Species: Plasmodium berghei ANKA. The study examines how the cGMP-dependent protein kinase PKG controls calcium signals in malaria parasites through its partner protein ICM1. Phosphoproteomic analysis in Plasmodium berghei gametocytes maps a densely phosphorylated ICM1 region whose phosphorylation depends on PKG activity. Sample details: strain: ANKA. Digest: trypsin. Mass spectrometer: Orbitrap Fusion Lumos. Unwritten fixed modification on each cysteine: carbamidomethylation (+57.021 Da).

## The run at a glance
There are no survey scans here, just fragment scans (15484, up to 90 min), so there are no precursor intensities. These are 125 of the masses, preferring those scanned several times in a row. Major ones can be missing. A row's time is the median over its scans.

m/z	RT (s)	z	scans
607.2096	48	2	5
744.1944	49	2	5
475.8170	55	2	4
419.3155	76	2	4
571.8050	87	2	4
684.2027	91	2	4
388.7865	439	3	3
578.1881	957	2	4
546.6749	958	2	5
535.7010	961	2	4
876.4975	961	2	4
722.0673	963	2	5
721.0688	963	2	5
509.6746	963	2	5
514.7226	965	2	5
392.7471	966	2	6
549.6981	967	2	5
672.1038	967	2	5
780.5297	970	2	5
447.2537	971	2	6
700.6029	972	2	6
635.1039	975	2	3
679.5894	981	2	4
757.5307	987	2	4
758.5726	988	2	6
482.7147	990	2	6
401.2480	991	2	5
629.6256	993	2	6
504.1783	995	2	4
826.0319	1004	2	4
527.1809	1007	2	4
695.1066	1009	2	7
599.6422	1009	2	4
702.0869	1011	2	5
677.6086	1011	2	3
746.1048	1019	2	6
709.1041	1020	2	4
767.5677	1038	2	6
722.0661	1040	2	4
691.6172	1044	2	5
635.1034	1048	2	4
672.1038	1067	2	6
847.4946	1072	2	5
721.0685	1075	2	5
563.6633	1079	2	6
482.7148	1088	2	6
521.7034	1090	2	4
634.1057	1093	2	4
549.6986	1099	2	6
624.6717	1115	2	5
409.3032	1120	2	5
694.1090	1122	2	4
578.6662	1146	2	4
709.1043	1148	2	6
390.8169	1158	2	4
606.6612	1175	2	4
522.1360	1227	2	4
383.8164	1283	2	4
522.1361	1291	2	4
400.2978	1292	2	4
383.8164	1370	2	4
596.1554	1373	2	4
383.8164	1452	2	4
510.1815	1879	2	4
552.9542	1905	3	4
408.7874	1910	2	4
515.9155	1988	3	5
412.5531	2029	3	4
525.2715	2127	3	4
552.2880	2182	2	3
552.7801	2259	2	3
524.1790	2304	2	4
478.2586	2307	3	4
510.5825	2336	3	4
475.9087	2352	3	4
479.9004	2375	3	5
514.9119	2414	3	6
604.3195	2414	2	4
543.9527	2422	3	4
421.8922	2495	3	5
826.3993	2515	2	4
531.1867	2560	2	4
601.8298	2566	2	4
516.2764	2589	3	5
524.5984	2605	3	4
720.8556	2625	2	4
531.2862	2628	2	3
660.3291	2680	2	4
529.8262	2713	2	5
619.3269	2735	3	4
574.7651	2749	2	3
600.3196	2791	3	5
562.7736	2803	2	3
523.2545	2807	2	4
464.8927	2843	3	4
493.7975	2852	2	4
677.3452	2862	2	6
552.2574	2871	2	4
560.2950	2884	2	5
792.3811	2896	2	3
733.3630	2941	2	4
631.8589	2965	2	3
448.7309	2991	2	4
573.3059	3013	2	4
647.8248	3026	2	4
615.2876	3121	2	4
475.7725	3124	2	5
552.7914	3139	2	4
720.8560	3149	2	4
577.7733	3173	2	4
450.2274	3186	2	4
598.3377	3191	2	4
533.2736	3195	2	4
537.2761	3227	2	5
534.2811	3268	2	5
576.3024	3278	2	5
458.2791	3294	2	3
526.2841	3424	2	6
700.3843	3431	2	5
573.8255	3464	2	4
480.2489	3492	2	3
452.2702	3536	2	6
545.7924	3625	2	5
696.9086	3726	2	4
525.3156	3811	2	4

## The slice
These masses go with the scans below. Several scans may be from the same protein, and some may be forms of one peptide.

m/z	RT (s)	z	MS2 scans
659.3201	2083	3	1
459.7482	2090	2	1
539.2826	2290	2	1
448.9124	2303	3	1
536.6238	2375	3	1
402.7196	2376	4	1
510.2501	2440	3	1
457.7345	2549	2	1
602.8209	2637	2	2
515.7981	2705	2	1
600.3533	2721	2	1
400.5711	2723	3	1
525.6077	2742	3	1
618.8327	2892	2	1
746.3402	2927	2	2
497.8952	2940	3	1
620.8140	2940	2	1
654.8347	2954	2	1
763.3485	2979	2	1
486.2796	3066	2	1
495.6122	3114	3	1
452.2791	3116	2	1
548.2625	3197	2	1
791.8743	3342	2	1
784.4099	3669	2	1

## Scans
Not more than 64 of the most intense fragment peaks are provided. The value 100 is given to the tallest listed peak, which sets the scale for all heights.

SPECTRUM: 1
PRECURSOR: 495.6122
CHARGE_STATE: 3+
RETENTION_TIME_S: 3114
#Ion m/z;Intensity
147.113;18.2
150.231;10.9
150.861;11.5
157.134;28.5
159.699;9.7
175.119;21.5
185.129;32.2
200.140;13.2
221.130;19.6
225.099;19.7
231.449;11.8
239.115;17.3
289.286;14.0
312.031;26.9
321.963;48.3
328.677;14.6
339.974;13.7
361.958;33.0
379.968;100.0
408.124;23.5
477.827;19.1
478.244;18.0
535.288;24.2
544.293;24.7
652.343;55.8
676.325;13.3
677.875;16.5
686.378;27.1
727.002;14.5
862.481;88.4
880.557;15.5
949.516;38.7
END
Best match: IAITHSPISNLYR
Probability correct: 99%
Lower-ranked matches: none in contention
Peak labels: 157.134 -> a2, 175.119 -> y1, 185.129 -> b2, 652.343 -> y5, 686.378 -> y12++, 862.481 -> y7, 949.516 -> y8

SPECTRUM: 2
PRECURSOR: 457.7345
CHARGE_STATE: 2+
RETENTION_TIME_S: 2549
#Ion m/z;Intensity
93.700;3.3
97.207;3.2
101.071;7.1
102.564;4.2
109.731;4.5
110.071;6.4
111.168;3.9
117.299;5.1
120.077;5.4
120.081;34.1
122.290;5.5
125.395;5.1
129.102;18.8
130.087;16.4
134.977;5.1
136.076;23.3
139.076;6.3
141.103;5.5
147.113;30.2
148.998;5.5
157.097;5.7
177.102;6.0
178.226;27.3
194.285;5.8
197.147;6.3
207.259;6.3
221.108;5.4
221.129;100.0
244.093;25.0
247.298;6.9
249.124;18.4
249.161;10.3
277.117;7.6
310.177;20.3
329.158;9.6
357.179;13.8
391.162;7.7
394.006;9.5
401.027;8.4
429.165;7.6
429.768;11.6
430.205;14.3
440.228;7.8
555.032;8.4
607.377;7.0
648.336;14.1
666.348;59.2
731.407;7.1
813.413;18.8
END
Best match: TFENIYK
Probability correct: 85%
Lower-ranked matches: none in contention
Peak labels: 120.081 -> F immonium, 129.102 -> y1-H2O, 130.087 -> y1-NH3, 136.076 -> Y immonium, 147.113 -> y1, 221.129 -> a2, 244.093 -> int(EN), 249.124 -> b2, 277.117 -> int(FE), 310.177 -> y2, 357.179 -> int(ENI), 391.162 -> int(FEN), 648.336 -> y5-H2O, 666.348 -> y5, 813.413 -> y6

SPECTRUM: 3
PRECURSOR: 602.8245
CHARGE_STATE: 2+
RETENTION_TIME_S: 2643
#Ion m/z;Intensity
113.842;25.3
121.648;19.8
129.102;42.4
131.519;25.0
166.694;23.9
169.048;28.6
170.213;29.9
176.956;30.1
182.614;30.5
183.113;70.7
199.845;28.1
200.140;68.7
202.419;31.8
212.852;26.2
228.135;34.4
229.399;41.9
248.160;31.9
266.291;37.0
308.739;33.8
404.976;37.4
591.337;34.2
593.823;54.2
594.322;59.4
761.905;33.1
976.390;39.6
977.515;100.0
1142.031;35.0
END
Best match: QVADSIITETK
Probability correct: 60%
Lower-ranked matches: none in contention
Peak labels: 129.102 -> y1-H2O, 200.140 -> a2, 228.135 -> b2, 248.160 -> y2, 591.337 -> y5, 593.823 -> p-H2O++, 594.322 -> p-NH3++, 977.515 -> y9

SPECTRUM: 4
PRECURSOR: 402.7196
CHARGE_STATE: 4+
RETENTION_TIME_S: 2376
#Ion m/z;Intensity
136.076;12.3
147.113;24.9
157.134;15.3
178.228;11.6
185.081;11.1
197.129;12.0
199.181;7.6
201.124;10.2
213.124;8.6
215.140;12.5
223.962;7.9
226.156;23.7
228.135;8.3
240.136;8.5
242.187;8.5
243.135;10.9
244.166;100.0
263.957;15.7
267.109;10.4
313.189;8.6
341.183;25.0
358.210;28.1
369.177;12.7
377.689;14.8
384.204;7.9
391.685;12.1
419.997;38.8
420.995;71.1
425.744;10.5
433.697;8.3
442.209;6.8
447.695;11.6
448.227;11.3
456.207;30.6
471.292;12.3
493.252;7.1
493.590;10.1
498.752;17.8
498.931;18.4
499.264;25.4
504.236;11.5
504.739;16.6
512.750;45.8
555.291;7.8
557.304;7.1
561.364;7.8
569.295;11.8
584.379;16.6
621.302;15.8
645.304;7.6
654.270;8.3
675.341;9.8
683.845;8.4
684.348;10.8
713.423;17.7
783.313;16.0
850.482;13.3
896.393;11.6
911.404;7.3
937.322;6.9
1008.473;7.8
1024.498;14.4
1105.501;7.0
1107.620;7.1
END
Best match: IKENCLHEIINPK
Probability correct: 99%
Lower-ranked matches: none in contention
Peak labels: 147.113 -> y1, 215.140 -> int(EI-CO), 226.156 -> y2-H2O, 228.135 -> int(IN), 242.187 -> b2, 243.135 -> int(EI), 244.166 -> y2, 267.109 -> int(HE), 341.183 -> y3-NH3, 358.210 -> y3, 425.744 -> y7++, 448.227 -> b7++, 471.292 -> y4, 498.931 -> y12+++, 499.264 -> y12+++ isotope, 504.236 -> b8-NH3++, 512.750 -> b8++, 569.295 -> b9++, 584.379 -> y5, 645.304 -> b5, 683.845 -> y11++, 684.348 -> y11++ isotope, 713.423 -> y6, 850.482 -> y7, 1024.498 -> b8

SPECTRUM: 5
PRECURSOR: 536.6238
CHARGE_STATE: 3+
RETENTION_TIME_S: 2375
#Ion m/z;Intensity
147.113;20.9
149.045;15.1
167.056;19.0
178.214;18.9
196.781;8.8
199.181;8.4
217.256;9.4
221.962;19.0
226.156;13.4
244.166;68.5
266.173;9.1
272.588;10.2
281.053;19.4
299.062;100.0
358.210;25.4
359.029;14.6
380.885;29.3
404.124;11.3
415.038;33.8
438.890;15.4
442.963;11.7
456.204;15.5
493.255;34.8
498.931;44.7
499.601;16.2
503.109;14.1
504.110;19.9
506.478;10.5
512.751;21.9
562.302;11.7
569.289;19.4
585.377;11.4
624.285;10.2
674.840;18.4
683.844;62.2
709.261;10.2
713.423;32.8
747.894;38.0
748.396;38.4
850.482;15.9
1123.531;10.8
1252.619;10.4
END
The same neutral mass as scan 4, at another charge and at about the same time. Recurring here: scan 4's b9++, y1, y2, y3, y6, y7, y11++ and y12+++.
Best match: IKENCLHEIINPK
Probability correct: 99%
Lower-ranked matches: none in contention
Peak labels: 147.113 -> y1, 226.156 -> y2-H2O, 244.166 -> y2, 358.210 -> y3, 404.124 -> int(ENC), 498.931 -> y12+++, 512.751 -> b8++, 562.302 -> y9++, 569.289 -> b9++, 674.840 -> y11-H2O++, 683.844 -> y11++, 713.423 -> y6, 747.894 -> y12++, 748.396 -> y12++ isotope, 850.482 -> y7

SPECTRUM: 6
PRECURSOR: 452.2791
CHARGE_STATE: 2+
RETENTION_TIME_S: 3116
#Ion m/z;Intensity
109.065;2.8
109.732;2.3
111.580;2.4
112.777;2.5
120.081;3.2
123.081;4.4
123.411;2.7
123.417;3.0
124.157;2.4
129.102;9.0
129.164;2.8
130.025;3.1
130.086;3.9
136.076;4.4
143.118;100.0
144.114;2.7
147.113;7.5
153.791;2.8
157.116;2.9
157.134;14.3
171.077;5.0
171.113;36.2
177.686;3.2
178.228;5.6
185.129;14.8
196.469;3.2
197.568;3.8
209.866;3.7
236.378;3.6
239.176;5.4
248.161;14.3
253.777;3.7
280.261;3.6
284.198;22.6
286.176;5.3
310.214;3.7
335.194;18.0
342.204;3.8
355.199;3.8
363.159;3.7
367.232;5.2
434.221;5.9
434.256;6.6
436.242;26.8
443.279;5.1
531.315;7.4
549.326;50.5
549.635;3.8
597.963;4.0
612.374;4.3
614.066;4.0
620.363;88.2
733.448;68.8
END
Best match: GLLALTSTK
Probability correct: 99%
Lower-ranked matches: none in contention
Peak labels: 129.102 -> y1-H2O, 130.086 -> y1-NH3, 143.118 -> a2, 147.113 -> y1, 157.134 -> int(LA-CO), 171.113 -> b2, 185.129 -> int(LA), 248.161 -> y2, 284.198 -> b3, 286.176 -> int(ALT), 335.194 -> y3, 367.232 -> y7++, 436.242 -> y4, 443.279 -> p-H2O++, 531.315 -> y5-H2O, 549.326 -> y5, 620.363 -> y6, 733.448 -> y7

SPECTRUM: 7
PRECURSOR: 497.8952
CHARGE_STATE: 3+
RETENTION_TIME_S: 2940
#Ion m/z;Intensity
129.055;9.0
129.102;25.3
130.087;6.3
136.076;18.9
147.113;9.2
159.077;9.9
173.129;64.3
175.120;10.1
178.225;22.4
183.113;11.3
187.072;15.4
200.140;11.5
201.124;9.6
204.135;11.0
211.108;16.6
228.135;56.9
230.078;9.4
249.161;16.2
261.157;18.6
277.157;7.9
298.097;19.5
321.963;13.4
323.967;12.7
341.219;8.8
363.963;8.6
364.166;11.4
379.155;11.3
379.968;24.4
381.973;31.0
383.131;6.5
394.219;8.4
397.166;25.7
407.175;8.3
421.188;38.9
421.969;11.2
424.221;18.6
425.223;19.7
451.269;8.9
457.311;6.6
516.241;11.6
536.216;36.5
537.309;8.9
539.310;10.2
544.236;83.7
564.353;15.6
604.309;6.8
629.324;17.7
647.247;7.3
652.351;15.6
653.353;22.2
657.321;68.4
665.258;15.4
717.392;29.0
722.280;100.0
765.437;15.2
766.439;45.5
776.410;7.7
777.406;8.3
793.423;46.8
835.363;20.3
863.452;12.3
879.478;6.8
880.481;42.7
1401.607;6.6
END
Best match: HCVFILGEDGCGK
Probability correct: 99%
Lower-ranked matches: none in contention
Peak labels: 129.102 -> y1-H2O, 130.087 -> y1-NH3, 147.113 -> y1, 204.135 -> y2, 298.097 -> b2, 364.166 -> y3, 379.155 -> b3-H2O, 397.166 -> b3, 407.175 -> int(CVF), 421.188 -> y4, 516.241 -> a4, 536.216 -> y5, 544.236 -> b4, 629.324 -> a5, 647.247 -> y6-H2O, 657.321 -> b5, 665.258 -> y6, 722.280 -> y7, 835.363 -> y8

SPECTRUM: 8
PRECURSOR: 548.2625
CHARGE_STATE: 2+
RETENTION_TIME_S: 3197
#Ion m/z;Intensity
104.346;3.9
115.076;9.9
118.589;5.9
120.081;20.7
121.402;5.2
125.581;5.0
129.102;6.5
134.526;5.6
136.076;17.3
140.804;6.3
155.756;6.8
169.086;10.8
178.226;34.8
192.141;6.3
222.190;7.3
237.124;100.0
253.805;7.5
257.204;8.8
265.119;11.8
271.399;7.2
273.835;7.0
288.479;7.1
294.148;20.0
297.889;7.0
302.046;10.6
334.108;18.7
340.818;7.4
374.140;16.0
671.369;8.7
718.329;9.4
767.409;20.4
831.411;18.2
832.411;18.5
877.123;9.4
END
Best match: TYLNYFM[+15.9949]K
Probability correct: 90%
Lower-ranked matches: none in contention
Peak labels: 120.081 -> F immonium, 129.102 -> y1-H2O, 136.076 -> Y immonium, 237.124 -> a2, 265.119 -> b2, 294.148 -> y2, 718.329 -> y5, 767.409 -> y6-CH4SO, 831.411 -> y6, 832.411 -> y6 isotope

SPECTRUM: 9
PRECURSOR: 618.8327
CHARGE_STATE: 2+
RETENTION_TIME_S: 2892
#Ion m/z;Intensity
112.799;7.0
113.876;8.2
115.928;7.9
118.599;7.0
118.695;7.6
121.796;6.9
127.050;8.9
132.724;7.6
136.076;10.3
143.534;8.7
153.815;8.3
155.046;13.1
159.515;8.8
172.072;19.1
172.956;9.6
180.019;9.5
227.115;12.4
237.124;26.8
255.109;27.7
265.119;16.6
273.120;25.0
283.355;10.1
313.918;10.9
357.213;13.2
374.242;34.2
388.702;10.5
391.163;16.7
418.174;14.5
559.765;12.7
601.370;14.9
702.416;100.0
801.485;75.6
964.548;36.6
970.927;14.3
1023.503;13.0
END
Best match: GNTYVTNINLK
Probability correct: 99%
Lower-ranked matches: none in contention
Peak labels: 136.076 -> Y immonium, 155.046 -> b2-NH3, 172.072 -> b2, 237.124 -> int(TY-CO), 255.109 -> b3-H2O, 265.119 -> int(TY), 273.120 -> b3, 357.213 -> y3-NH3, 374.242 -> y3, 418.174 -> b4-H2O, 601.370 -> y5, 702.416 -> y6, 801.485 -> y7, 964.548 -> y8

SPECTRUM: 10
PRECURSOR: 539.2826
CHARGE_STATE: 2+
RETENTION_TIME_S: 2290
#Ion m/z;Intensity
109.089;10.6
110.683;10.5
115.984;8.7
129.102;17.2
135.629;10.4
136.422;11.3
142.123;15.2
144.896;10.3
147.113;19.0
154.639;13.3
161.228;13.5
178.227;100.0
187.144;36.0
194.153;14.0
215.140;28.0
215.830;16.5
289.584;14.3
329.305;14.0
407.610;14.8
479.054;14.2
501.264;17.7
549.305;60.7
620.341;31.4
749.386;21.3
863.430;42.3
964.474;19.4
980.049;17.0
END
Best match: LTNEAPTGFK
Probability correct: 99%
Lower-ranked matches: none in contention
Peak labels: 129.102 -> y1-H2O, 147.113 -> y1, 187.144 -> a2, 215.140 -> b2, 549.305 -> y5, 620.341 -> y6, 749.386 -> y7, 863.430 -> y8, 964.474 -> y9

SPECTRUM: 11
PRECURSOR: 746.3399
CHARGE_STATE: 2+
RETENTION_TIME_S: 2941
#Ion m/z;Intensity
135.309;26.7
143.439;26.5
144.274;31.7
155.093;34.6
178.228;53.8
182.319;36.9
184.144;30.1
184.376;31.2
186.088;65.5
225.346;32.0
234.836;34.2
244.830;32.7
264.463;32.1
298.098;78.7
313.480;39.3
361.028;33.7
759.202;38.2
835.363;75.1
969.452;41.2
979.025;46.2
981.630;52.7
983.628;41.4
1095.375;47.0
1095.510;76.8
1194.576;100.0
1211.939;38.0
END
Best match: HCVFILGEDGCGK
Probability correct: 90%
Lower-ranked matches: none in contention
Peak labels: 298.098 -> b2, 835.363 -> y8, 1095.510 -> y10, 1194.576 -> y11

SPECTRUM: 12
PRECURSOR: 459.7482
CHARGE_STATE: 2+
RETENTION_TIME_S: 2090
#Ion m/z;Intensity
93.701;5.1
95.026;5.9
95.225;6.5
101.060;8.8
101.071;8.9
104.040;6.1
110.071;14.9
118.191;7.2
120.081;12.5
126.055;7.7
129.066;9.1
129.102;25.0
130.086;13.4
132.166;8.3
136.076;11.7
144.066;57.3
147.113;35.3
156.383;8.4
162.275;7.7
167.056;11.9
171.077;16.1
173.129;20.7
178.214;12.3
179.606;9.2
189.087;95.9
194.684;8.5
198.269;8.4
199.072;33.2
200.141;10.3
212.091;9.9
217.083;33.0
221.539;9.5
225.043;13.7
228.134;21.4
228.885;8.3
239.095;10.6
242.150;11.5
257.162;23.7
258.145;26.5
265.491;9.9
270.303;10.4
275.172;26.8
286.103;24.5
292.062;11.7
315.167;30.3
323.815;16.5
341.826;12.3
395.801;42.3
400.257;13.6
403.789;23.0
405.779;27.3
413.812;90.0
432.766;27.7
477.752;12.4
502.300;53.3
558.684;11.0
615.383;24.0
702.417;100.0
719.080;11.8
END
Best match: DTSINIQK
Probability correct: 90%
Lower-ranked matches: none in contention
Peak labels: 101.071 -> Q immonium, 129.102 -> y1-H2O, 130.086 -> y1-NH3, 147.113 -> y1, 189.087 -> a2, 199.072 -> b2-H2O, 217.083 -> b2, 257.162 -> y2-H2O, 258.145 -> y2-NH3, 275.172 -> y2, 286.103 -> b3-H2O, 315.167 -> int(SIN), 502.300 -> y4, 615.383 -> y5, 702.417 -> y6

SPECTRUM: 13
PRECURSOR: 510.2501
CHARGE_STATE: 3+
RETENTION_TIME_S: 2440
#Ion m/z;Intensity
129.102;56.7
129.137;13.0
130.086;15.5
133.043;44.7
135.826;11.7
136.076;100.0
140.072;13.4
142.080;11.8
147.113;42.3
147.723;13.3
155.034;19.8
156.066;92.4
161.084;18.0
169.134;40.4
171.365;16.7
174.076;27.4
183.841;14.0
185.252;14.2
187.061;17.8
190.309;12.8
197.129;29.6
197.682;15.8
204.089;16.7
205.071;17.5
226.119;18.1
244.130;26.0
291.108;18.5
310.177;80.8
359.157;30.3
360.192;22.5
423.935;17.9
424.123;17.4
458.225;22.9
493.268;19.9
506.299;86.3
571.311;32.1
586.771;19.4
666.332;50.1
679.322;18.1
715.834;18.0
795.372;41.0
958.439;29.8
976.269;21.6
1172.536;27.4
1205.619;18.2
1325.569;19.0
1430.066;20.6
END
Best match: IDKDVYECPVYK
Probability correct: 99%
Lower-ranked matches: none in contention
Peak labels: 129.102 -> y1-H2O, 130.086 -> y1-NH3, 133.043 -> C(cam) immonium, 136.076 -> Y immonium, 147.113 -> y1, 310.177 -> y2, 359.157 -> int(DKD), 360.192 -> int(PVY), 458.225 -> int(DKDV), 506.299 -> y4, 571.311 -> b5, 586.771 -> y9++, 666.332 -> y5, 795.372 -> y6, 958.439 -> y7, 1172.536 -> y9

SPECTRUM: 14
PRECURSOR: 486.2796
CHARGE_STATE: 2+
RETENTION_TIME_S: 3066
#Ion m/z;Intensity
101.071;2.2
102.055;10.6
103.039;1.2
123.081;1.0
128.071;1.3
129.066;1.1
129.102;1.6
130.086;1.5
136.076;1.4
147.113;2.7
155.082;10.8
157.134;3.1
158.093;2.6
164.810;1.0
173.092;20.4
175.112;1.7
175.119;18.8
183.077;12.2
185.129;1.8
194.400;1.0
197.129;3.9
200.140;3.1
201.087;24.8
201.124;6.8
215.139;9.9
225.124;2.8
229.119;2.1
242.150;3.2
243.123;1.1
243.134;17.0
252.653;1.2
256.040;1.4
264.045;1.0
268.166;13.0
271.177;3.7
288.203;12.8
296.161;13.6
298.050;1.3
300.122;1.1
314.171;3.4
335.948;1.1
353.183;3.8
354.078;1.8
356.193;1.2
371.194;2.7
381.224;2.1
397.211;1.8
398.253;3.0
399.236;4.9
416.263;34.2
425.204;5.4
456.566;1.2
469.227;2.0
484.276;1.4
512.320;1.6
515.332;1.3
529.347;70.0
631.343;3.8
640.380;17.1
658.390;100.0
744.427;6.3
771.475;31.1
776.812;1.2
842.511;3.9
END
Best match: EAIEIQIR
Probability correct: 99%
Lower-ranked matches: none in contention
Peak labels: 101.071 -> Q immonium, 102.055 -> a1, 157.134 -> int(AI-CO), 158.093 -> y1-NH3, 173.092 -> a2, 175.119 -> y1, 183.077 -> b2-H2O, 185.129 -> int(AI), 201.087 -> b2, 215.139 -> int(IE-CO), 225.124 -> int(IE-H2O), 242.150 -> int(IQ), 243.134 -> int(IE), 271.177 -> y2-NH3, 288.203 -> y2, 296.161 -> b3-H2O, 314.171 -> b3, 353.183 -> int(EIQ-H2O), 371.194 -> int(EIQ), 398.253 -> y3-H2O, 399.236 -> y3-NH3, 416.263 -> y3, 425.204 -> b4-H2O, 484.276 -> int(IEIQ), 512.320 -> y4-NH3, 529.347 -> y4, 640.380 -> y5-H2O, 658.390 -> y5, 771.475 -> y6, 842.511 -> y7

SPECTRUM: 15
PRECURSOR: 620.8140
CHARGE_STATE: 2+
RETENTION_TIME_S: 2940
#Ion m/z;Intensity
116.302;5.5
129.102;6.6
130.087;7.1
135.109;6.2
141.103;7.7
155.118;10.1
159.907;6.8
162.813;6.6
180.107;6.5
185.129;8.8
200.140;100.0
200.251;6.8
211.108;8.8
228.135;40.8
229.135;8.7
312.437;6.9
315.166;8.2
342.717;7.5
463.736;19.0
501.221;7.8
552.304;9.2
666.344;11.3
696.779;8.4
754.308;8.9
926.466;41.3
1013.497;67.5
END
Best match: NISPYNEYIK
Probability correct: 90%
Lower-ranked matches: none in contention
Peak labels: 129.102 -> y1-H2O, 130.087 -> y1-NH3, 200.140 -> a2, 211.108 -> b2-NH3, 228.135 -> b2, 315.166 -> b3, 463.736 -> y7++, 552.304 -> y4, 666.344 -> y5, 926.466 -> y7, 1013.497 -> y8

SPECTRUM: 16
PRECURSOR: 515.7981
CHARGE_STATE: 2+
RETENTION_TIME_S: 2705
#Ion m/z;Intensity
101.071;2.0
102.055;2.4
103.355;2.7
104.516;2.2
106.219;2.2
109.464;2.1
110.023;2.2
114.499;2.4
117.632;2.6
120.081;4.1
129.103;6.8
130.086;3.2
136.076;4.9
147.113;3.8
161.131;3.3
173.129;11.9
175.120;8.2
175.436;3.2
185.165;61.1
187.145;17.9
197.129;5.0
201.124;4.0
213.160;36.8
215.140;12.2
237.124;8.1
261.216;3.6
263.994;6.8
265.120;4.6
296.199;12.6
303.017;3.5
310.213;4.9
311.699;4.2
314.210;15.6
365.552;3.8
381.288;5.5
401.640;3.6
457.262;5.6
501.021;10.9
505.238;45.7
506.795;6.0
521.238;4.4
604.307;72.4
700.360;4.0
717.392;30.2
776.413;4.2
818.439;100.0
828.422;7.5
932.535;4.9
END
Best match: VLTLVSNER
Probability correct: 99%
Lower-ranked matches: none in contention
Peak labels: 102.055 -> E immonium, 175.120 -> y1, 185.165 -> a2, 187.145 -> int(LT-CO), 197.129 -> int(LT-H2O), 213.160 -> b2, 215.140 -> int(LT), 296.199 -> b3-H2O, 314.210 -> b3, 457.262 -> y8-H2O++, 505.238 -> y4, 506.795 -> p-H2O++, 604.307 -> y5, 700.360 -> y6-NH3, 717.392 -> y6, 818.439 -> y7

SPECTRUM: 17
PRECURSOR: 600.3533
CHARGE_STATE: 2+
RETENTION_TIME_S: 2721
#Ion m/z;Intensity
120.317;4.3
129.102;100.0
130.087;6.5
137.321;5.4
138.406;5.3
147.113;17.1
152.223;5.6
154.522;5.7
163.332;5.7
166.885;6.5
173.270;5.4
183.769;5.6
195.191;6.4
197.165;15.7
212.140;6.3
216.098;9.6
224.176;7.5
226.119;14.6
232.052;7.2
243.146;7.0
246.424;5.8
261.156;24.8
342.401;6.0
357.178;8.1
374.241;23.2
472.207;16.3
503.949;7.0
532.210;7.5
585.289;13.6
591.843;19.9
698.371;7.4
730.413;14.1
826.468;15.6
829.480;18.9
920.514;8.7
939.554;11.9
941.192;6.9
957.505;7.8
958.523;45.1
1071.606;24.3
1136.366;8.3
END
Best match: KIEVNEILNK
Probability correct: 99%
Lower-ranked matches: none in contention
Peak labels: 129.102 -> y1-H2O, 130.087 -> y1-NH3, 147.113 -> y1, 224.176 -> b2-H2O, 243.146 -> y2-H2O, 261.156 -> y2, 357.178 -> int(NEI), 374.241 -> y3, 472.207 -> int(EVNE), 591.843 -> p-NH3++, 730.413 -> y6, 826.468 -> b7, 829.480 -> y7, 939.554 -> b8, 958.523 -> y8, 1071.606 -> y9

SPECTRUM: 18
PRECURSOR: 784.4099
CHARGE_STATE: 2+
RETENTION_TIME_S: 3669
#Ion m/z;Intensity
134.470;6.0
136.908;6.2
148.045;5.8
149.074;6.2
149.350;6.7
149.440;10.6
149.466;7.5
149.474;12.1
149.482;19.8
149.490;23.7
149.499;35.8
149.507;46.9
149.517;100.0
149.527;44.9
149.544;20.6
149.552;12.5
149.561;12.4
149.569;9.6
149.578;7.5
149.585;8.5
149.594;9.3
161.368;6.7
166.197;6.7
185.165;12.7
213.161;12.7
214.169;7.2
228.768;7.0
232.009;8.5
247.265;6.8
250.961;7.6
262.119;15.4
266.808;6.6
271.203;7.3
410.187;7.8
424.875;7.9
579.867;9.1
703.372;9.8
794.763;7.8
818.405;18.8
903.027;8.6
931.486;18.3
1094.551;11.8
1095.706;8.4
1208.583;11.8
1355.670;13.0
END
Best match: VLFNYLDNQNSIK
Probability correct: 99%
Lower-ranked matches: none in contention
Peak labels: 185.165 -> a2, 213.161 -> b2, 703.372 -> y6, 818.405 -> y7, 931.486 -> y8, 1094.551 -> y9, 1208.583 -> y10, 1355.670 -> y11

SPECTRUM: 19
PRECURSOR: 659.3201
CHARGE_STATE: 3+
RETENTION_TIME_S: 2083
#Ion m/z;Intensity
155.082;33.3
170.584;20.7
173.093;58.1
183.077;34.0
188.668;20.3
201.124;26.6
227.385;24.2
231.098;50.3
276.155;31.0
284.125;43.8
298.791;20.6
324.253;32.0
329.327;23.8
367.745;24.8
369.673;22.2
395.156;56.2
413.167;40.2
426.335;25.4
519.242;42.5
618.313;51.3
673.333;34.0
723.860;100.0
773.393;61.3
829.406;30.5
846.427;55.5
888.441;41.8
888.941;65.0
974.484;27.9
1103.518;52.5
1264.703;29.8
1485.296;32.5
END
Best match: EATEVTNKEQEVVNEEK
Probability correct: 99%
Lower-ranked matches: none in contention
Peak labels: 173.093 -> a2, 183.077 -> b2-H2O, 201.124 -> int(VT), 231.098 -> int(TE), 276.155 -> y2, 284.125 -> b3-H2O, 413.167 -> b4-H2O, 519.242 -> y4, 618.313 -> y5, 673.333 -> y11++, 723.860 -> y12++, 773.393 -> y13++, 829.406 -> y7-NH3, 846.427 -> y7, 888.441 -> y15++, 888.941 -> y15++ isotope, 974.484 -> y8, 1103.518 -> y9

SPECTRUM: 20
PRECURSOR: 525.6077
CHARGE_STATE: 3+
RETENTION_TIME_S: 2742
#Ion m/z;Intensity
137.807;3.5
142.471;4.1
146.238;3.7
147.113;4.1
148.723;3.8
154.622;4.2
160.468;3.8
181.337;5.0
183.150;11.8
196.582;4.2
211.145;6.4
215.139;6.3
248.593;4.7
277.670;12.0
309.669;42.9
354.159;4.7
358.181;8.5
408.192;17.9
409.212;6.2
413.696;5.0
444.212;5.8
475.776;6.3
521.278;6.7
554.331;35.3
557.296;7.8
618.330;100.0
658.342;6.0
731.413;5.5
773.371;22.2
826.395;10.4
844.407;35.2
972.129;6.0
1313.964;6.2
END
Best match: ADKELSEALPIM[+15.9949]NK
Probability correct: 99%
Lower-ranked matches: none in contention
Peak labels: 147.113 -> y1, 183.150 -> int(LP-CO), 211.145 -> int(LP), 277.670 -> y5-CH4SO++, 309.669 -> y5++, 358.181 -> int(PIM[+15.9949]), 408.192 -> y3, 444.212 -> b4, 521.278 -> y4, 554.331 -> y5-CH4SO, 557.296 -> b5, 618.330 -> y5, 731.413 -> y6, 773.371 -> b7, 826.395 -> b8-H2O, 844.407 -> b8

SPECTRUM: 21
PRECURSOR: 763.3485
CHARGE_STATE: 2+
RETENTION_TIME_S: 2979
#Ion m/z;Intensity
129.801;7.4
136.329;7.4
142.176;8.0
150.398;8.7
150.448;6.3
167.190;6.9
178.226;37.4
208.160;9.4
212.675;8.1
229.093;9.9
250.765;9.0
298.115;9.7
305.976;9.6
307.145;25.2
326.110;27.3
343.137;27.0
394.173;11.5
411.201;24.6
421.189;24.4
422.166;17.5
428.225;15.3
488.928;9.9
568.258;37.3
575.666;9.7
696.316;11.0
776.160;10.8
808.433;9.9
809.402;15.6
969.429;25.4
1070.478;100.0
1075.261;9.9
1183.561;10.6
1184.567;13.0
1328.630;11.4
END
Best match: GGNNITCLQFNCK
Probability correct: 99%
Lower-ranked matches: none in contention
Peak labels: 229.093 -> b3, 307.145 -> y2, 326.110 -> b4-NH3, 343.137 -> b4, 421.189 -> y3, 568.258 -> y4, 696.316 -> y5, 809.402 -> y6, 969.429 -> y7, 1070.478 -> y8, 1183.561 -> y9, 1184.567 -> y9 isotope

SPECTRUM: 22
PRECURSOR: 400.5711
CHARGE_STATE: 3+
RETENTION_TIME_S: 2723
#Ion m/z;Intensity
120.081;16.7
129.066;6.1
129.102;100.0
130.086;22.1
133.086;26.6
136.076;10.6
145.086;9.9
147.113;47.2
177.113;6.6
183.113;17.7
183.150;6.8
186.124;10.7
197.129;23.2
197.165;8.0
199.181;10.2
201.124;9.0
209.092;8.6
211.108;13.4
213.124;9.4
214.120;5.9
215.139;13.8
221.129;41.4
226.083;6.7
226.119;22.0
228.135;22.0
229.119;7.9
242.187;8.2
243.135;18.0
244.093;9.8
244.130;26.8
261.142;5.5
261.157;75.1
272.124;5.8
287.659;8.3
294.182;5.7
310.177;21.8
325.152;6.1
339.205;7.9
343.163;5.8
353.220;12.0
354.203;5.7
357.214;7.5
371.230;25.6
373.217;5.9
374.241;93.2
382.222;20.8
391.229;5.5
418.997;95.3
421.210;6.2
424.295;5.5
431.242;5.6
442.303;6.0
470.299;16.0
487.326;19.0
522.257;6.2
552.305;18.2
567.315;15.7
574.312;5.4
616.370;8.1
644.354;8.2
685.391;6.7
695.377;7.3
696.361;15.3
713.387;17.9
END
Same neutral mass as scan 17, at another charge and at about the same time. Recurring here: that scan's y1, y2 and y3.
Best match: KIEVNEILNK
Probability correct: 99%
Lower-ranked matches: none in contention
Peak labels: 129.102 -> y1-H2O, 130.086 -> y1-NH3, 147.113 -> y1, 177.113 -> b3-H2O++, 242.187 -> b2, 244.130 -> y2-NH3, 261.157 -> y2, 325.152 -> int(EVN-H2O), 343.163 -> int(EVN), 353.220 -> b3-H2O, 354.203 -> b3-NH3, 357.214 -> y3-NH3, 371.230 -> b3, 374.241 -> y3, 442.303 -> a4, 470.299 -> b4, 487.326 -> y4, 567.315 -> b5-NH3, 616.370 -> y5, 685.391 -> a6, 695.377 -> b6-H2O, 696.361 -> b6-NH3, 713.387 -> b6

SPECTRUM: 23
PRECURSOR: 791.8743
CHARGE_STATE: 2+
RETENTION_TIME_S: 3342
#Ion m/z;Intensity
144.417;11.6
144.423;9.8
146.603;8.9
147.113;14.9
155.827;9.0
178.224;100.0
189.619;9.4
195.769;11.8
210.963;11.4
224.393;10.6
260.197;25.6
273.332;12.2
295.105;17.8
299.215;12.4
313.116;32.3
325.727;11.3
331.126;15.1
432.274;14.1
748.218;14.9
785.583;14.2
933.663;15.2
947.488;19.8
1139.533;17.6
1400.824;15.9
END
Best match: ESNLQM[+15.9949]DDNFILK
Probability correct: 90%
Lower-ranked matches: none in contention
Peak labels: 147.113 -> y1, 260.197 -> y2, 313.116 -> b3-H2O, 331.126 -> b3, 947.488 -> y8-CH4SO, 1139.533 -> y9

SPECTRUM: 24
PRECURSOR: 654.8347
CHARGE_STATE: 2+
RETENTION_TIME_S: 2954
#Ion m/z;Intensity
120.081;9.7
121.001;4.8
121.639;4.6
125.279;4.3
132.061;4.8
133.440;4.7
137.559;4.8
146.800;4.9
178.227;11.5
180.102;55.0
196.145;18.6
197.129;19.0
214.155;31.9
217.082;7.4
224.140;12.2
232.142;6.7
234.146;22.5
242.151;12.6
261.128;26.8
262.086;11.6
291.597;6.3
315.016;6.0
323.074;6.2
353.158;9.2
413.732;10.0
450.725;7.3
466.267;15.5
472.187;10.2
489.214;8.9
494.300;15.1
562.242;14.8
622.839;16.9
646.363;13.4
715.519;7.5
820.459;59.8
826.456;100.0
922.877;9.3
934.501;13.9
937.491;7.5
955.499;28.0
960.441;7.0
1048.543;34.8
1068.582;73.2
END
Best match: IM[+15.9949]NNPTQFLSK
Probability correct: 99%
Lower-ranked matches: none in contention
Peak labels: 120.081 -> F immonium, 197.129 -> b2-CH4SO, 234.146 -> y2, 261.128 -> b2, 472.187 -> b4-NH3, 489.214 -> b4, 494.300 -> y4, 622.839 -> p-CH4SO++, 820.459 -> y7, 934.501 -> y8, 1048.543 -> y9

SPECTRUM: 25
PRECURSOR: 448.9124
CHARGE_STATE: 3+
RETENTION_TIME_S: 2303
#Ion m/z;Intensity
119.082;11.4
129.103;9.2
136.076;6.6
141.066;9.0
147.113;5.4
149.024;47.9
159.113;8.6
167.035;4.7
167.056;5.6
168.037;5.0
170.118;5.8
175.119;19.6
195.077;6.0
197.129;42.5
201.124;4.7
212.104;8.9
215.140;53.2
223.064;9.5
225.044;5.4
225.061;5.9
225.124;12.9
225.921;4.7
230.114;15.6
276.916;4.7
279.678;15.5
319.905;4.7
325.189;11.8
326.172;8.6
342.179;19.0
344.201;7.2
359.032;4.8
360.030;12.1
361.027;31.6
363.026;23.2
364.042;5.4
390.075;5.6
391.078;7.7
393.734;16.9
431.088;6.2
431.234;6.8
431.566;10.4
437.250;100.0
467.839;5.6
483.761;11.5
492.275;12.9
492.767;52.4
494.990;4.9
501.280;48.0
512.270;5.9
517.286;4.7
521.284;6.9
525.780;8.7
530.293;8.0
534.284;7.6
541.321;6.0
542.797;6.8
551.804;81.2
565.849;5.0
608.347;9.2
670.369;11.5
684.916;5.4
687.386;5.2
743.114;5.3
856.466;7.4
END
Best match: ELTQSVENLRR
Probability correct: 99%
Lower-ranked matches: none in contention
Peak labels: 175.119 -> y1, 212.104 -> int(TQ-H2O), 215.140 -> a2, 225.124 -> b2-H2O, 230.114 -> int(TQ), 279.678 -> y4++, 326.172 -> b3-H2O, 344.201 -> y5++, 393.734 -> y6++, 437.250 -> y7++, 492.275 -> y8-H2O++, 492.767 -> y8-NH3++, 501.280 -> y8++, 541.321 -> y4-NH3, 542.797 -> y9-H2O++, 551.804 -> y9++, 608.347 -> y10++, 670.369 -> y5-NH3, 687.386 -> y5, 856.466 -> y7-NH3

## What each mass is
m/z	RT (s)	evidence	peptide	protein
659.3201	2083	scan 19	EATEVTNKEQEVVNEEK	Dynein heavy chain, putative (A0A509AIQ6)
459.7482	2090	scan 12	DTSINIQK	Dynein heavy chain, putative (A0A509AIQ6)
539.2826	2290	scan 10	LTNEAPTGFK	Dynein heavy chain, putative (A0A509AIQ6)
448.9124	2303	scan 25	ELTQSVENLRR	Dynein heavy chain, putative (A0A509AIQ6)
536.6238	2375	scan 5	IKENCLHEIINPK	Dynein heavy chain, putative (A0A509AIQ6)
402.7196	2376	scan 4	IKENCLHEIINPK	Dynein heavy chain, putative (A0A509AIQ6)
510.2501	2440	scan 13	IDKDVYECPVYK	Dynein heavy chain, putative (A0A509AIQ6)
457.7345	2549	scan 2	TFENIYK	Dynein heavy chain, putative (A0A509AIQ6)
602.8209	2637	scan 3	QVADSIITETK (uncertain)	Dynein heavy chain, putative (A0A509AIQ6), if the peptide is right
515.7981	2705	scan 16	VLTLVSNER	Dynein heavy chain, putative (A0A509AIQ6)
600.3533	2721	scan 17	KIEVNEILNK	Dynein heavy chain, putative (A0A509AIQ6)
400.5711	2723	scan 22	KIEVNEILNK	Dynein heavy chain, putative (A0A509AIQ6)
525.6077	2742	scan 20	ADKELSEALPIM[+15.9949]NK	Dynein heavy chain, putative (A0A509AIQ6)
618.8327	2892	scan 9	GNTYVTNINLK	Dynein heavy chain, putative (A0A509AIQ6)
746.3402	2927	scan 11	HCVFILGEDGCGK	Dynein heavy chain, putative (A0A509AIQ6)
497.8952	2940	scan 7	HCVFILGEDGCGK	Dynein heavy chain, putative (A0A509AIQ6)
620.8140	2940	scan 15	NISPYNEYIK	Dynein heavy chain, putative (A0A509AIQ6)
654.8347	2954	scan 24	IM[+15.9949]NNPTQFLSK	Dynein heavy chain, putative (A0A509AIQ6)
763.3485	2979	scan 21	GGNNITCLQFNCK	Dynein heavy chain, putative (A0A509AIQ6)
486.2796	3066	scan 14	EAIEIQIR	Dynein heavy chain, putative (A0A509AIQ6)
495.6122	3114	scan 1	IAITHSPISNLYR	Dynein heavy chain, putative (A0A509AIQ6)
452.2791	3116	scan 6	GLLALTSTK	Dynein heavy chain, putative (A0A509AIQ6)
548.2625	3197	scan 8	TYLNYFM[+15.9949]K	Dynein heavy chain, putative (A0A509AIQ6)
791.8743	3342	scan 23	ESNLQM[+15.9949]DDNFILK	Dynein heavy chain, putative (A0A509AIQ6)
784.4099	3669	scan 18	VLFNYLDNQNSIK	Dynein heavy chain, putative (A0A509AIQ6)

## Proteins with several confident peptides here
- Scans 1, 2, 4, 5, 6, 7, 8, 9, 10, 11, 12, 13, 14, 15, 16, 17, 18, 19, 20, 21, 22, 23, 24 and 25: 21 peptides of Dynein heavy chain, putative (PBANKA_0507300, A0A509AIQ6). These scans cover residues 2486-2498, 2510-2522, 2536-2548, 2580-2589, 2616-2624, 3193-3199, 3609-3621, 3729-3737, 3758-3767, 3770-3786, 3795-3816, 3867-3877, 3965-3975, 4131-4143, 4386-4393, 4823-4832, 4896-4908, 4938-4945, 5261-5272 and 5277-5287 of its 5309 residues. Scan 3 may belong here too.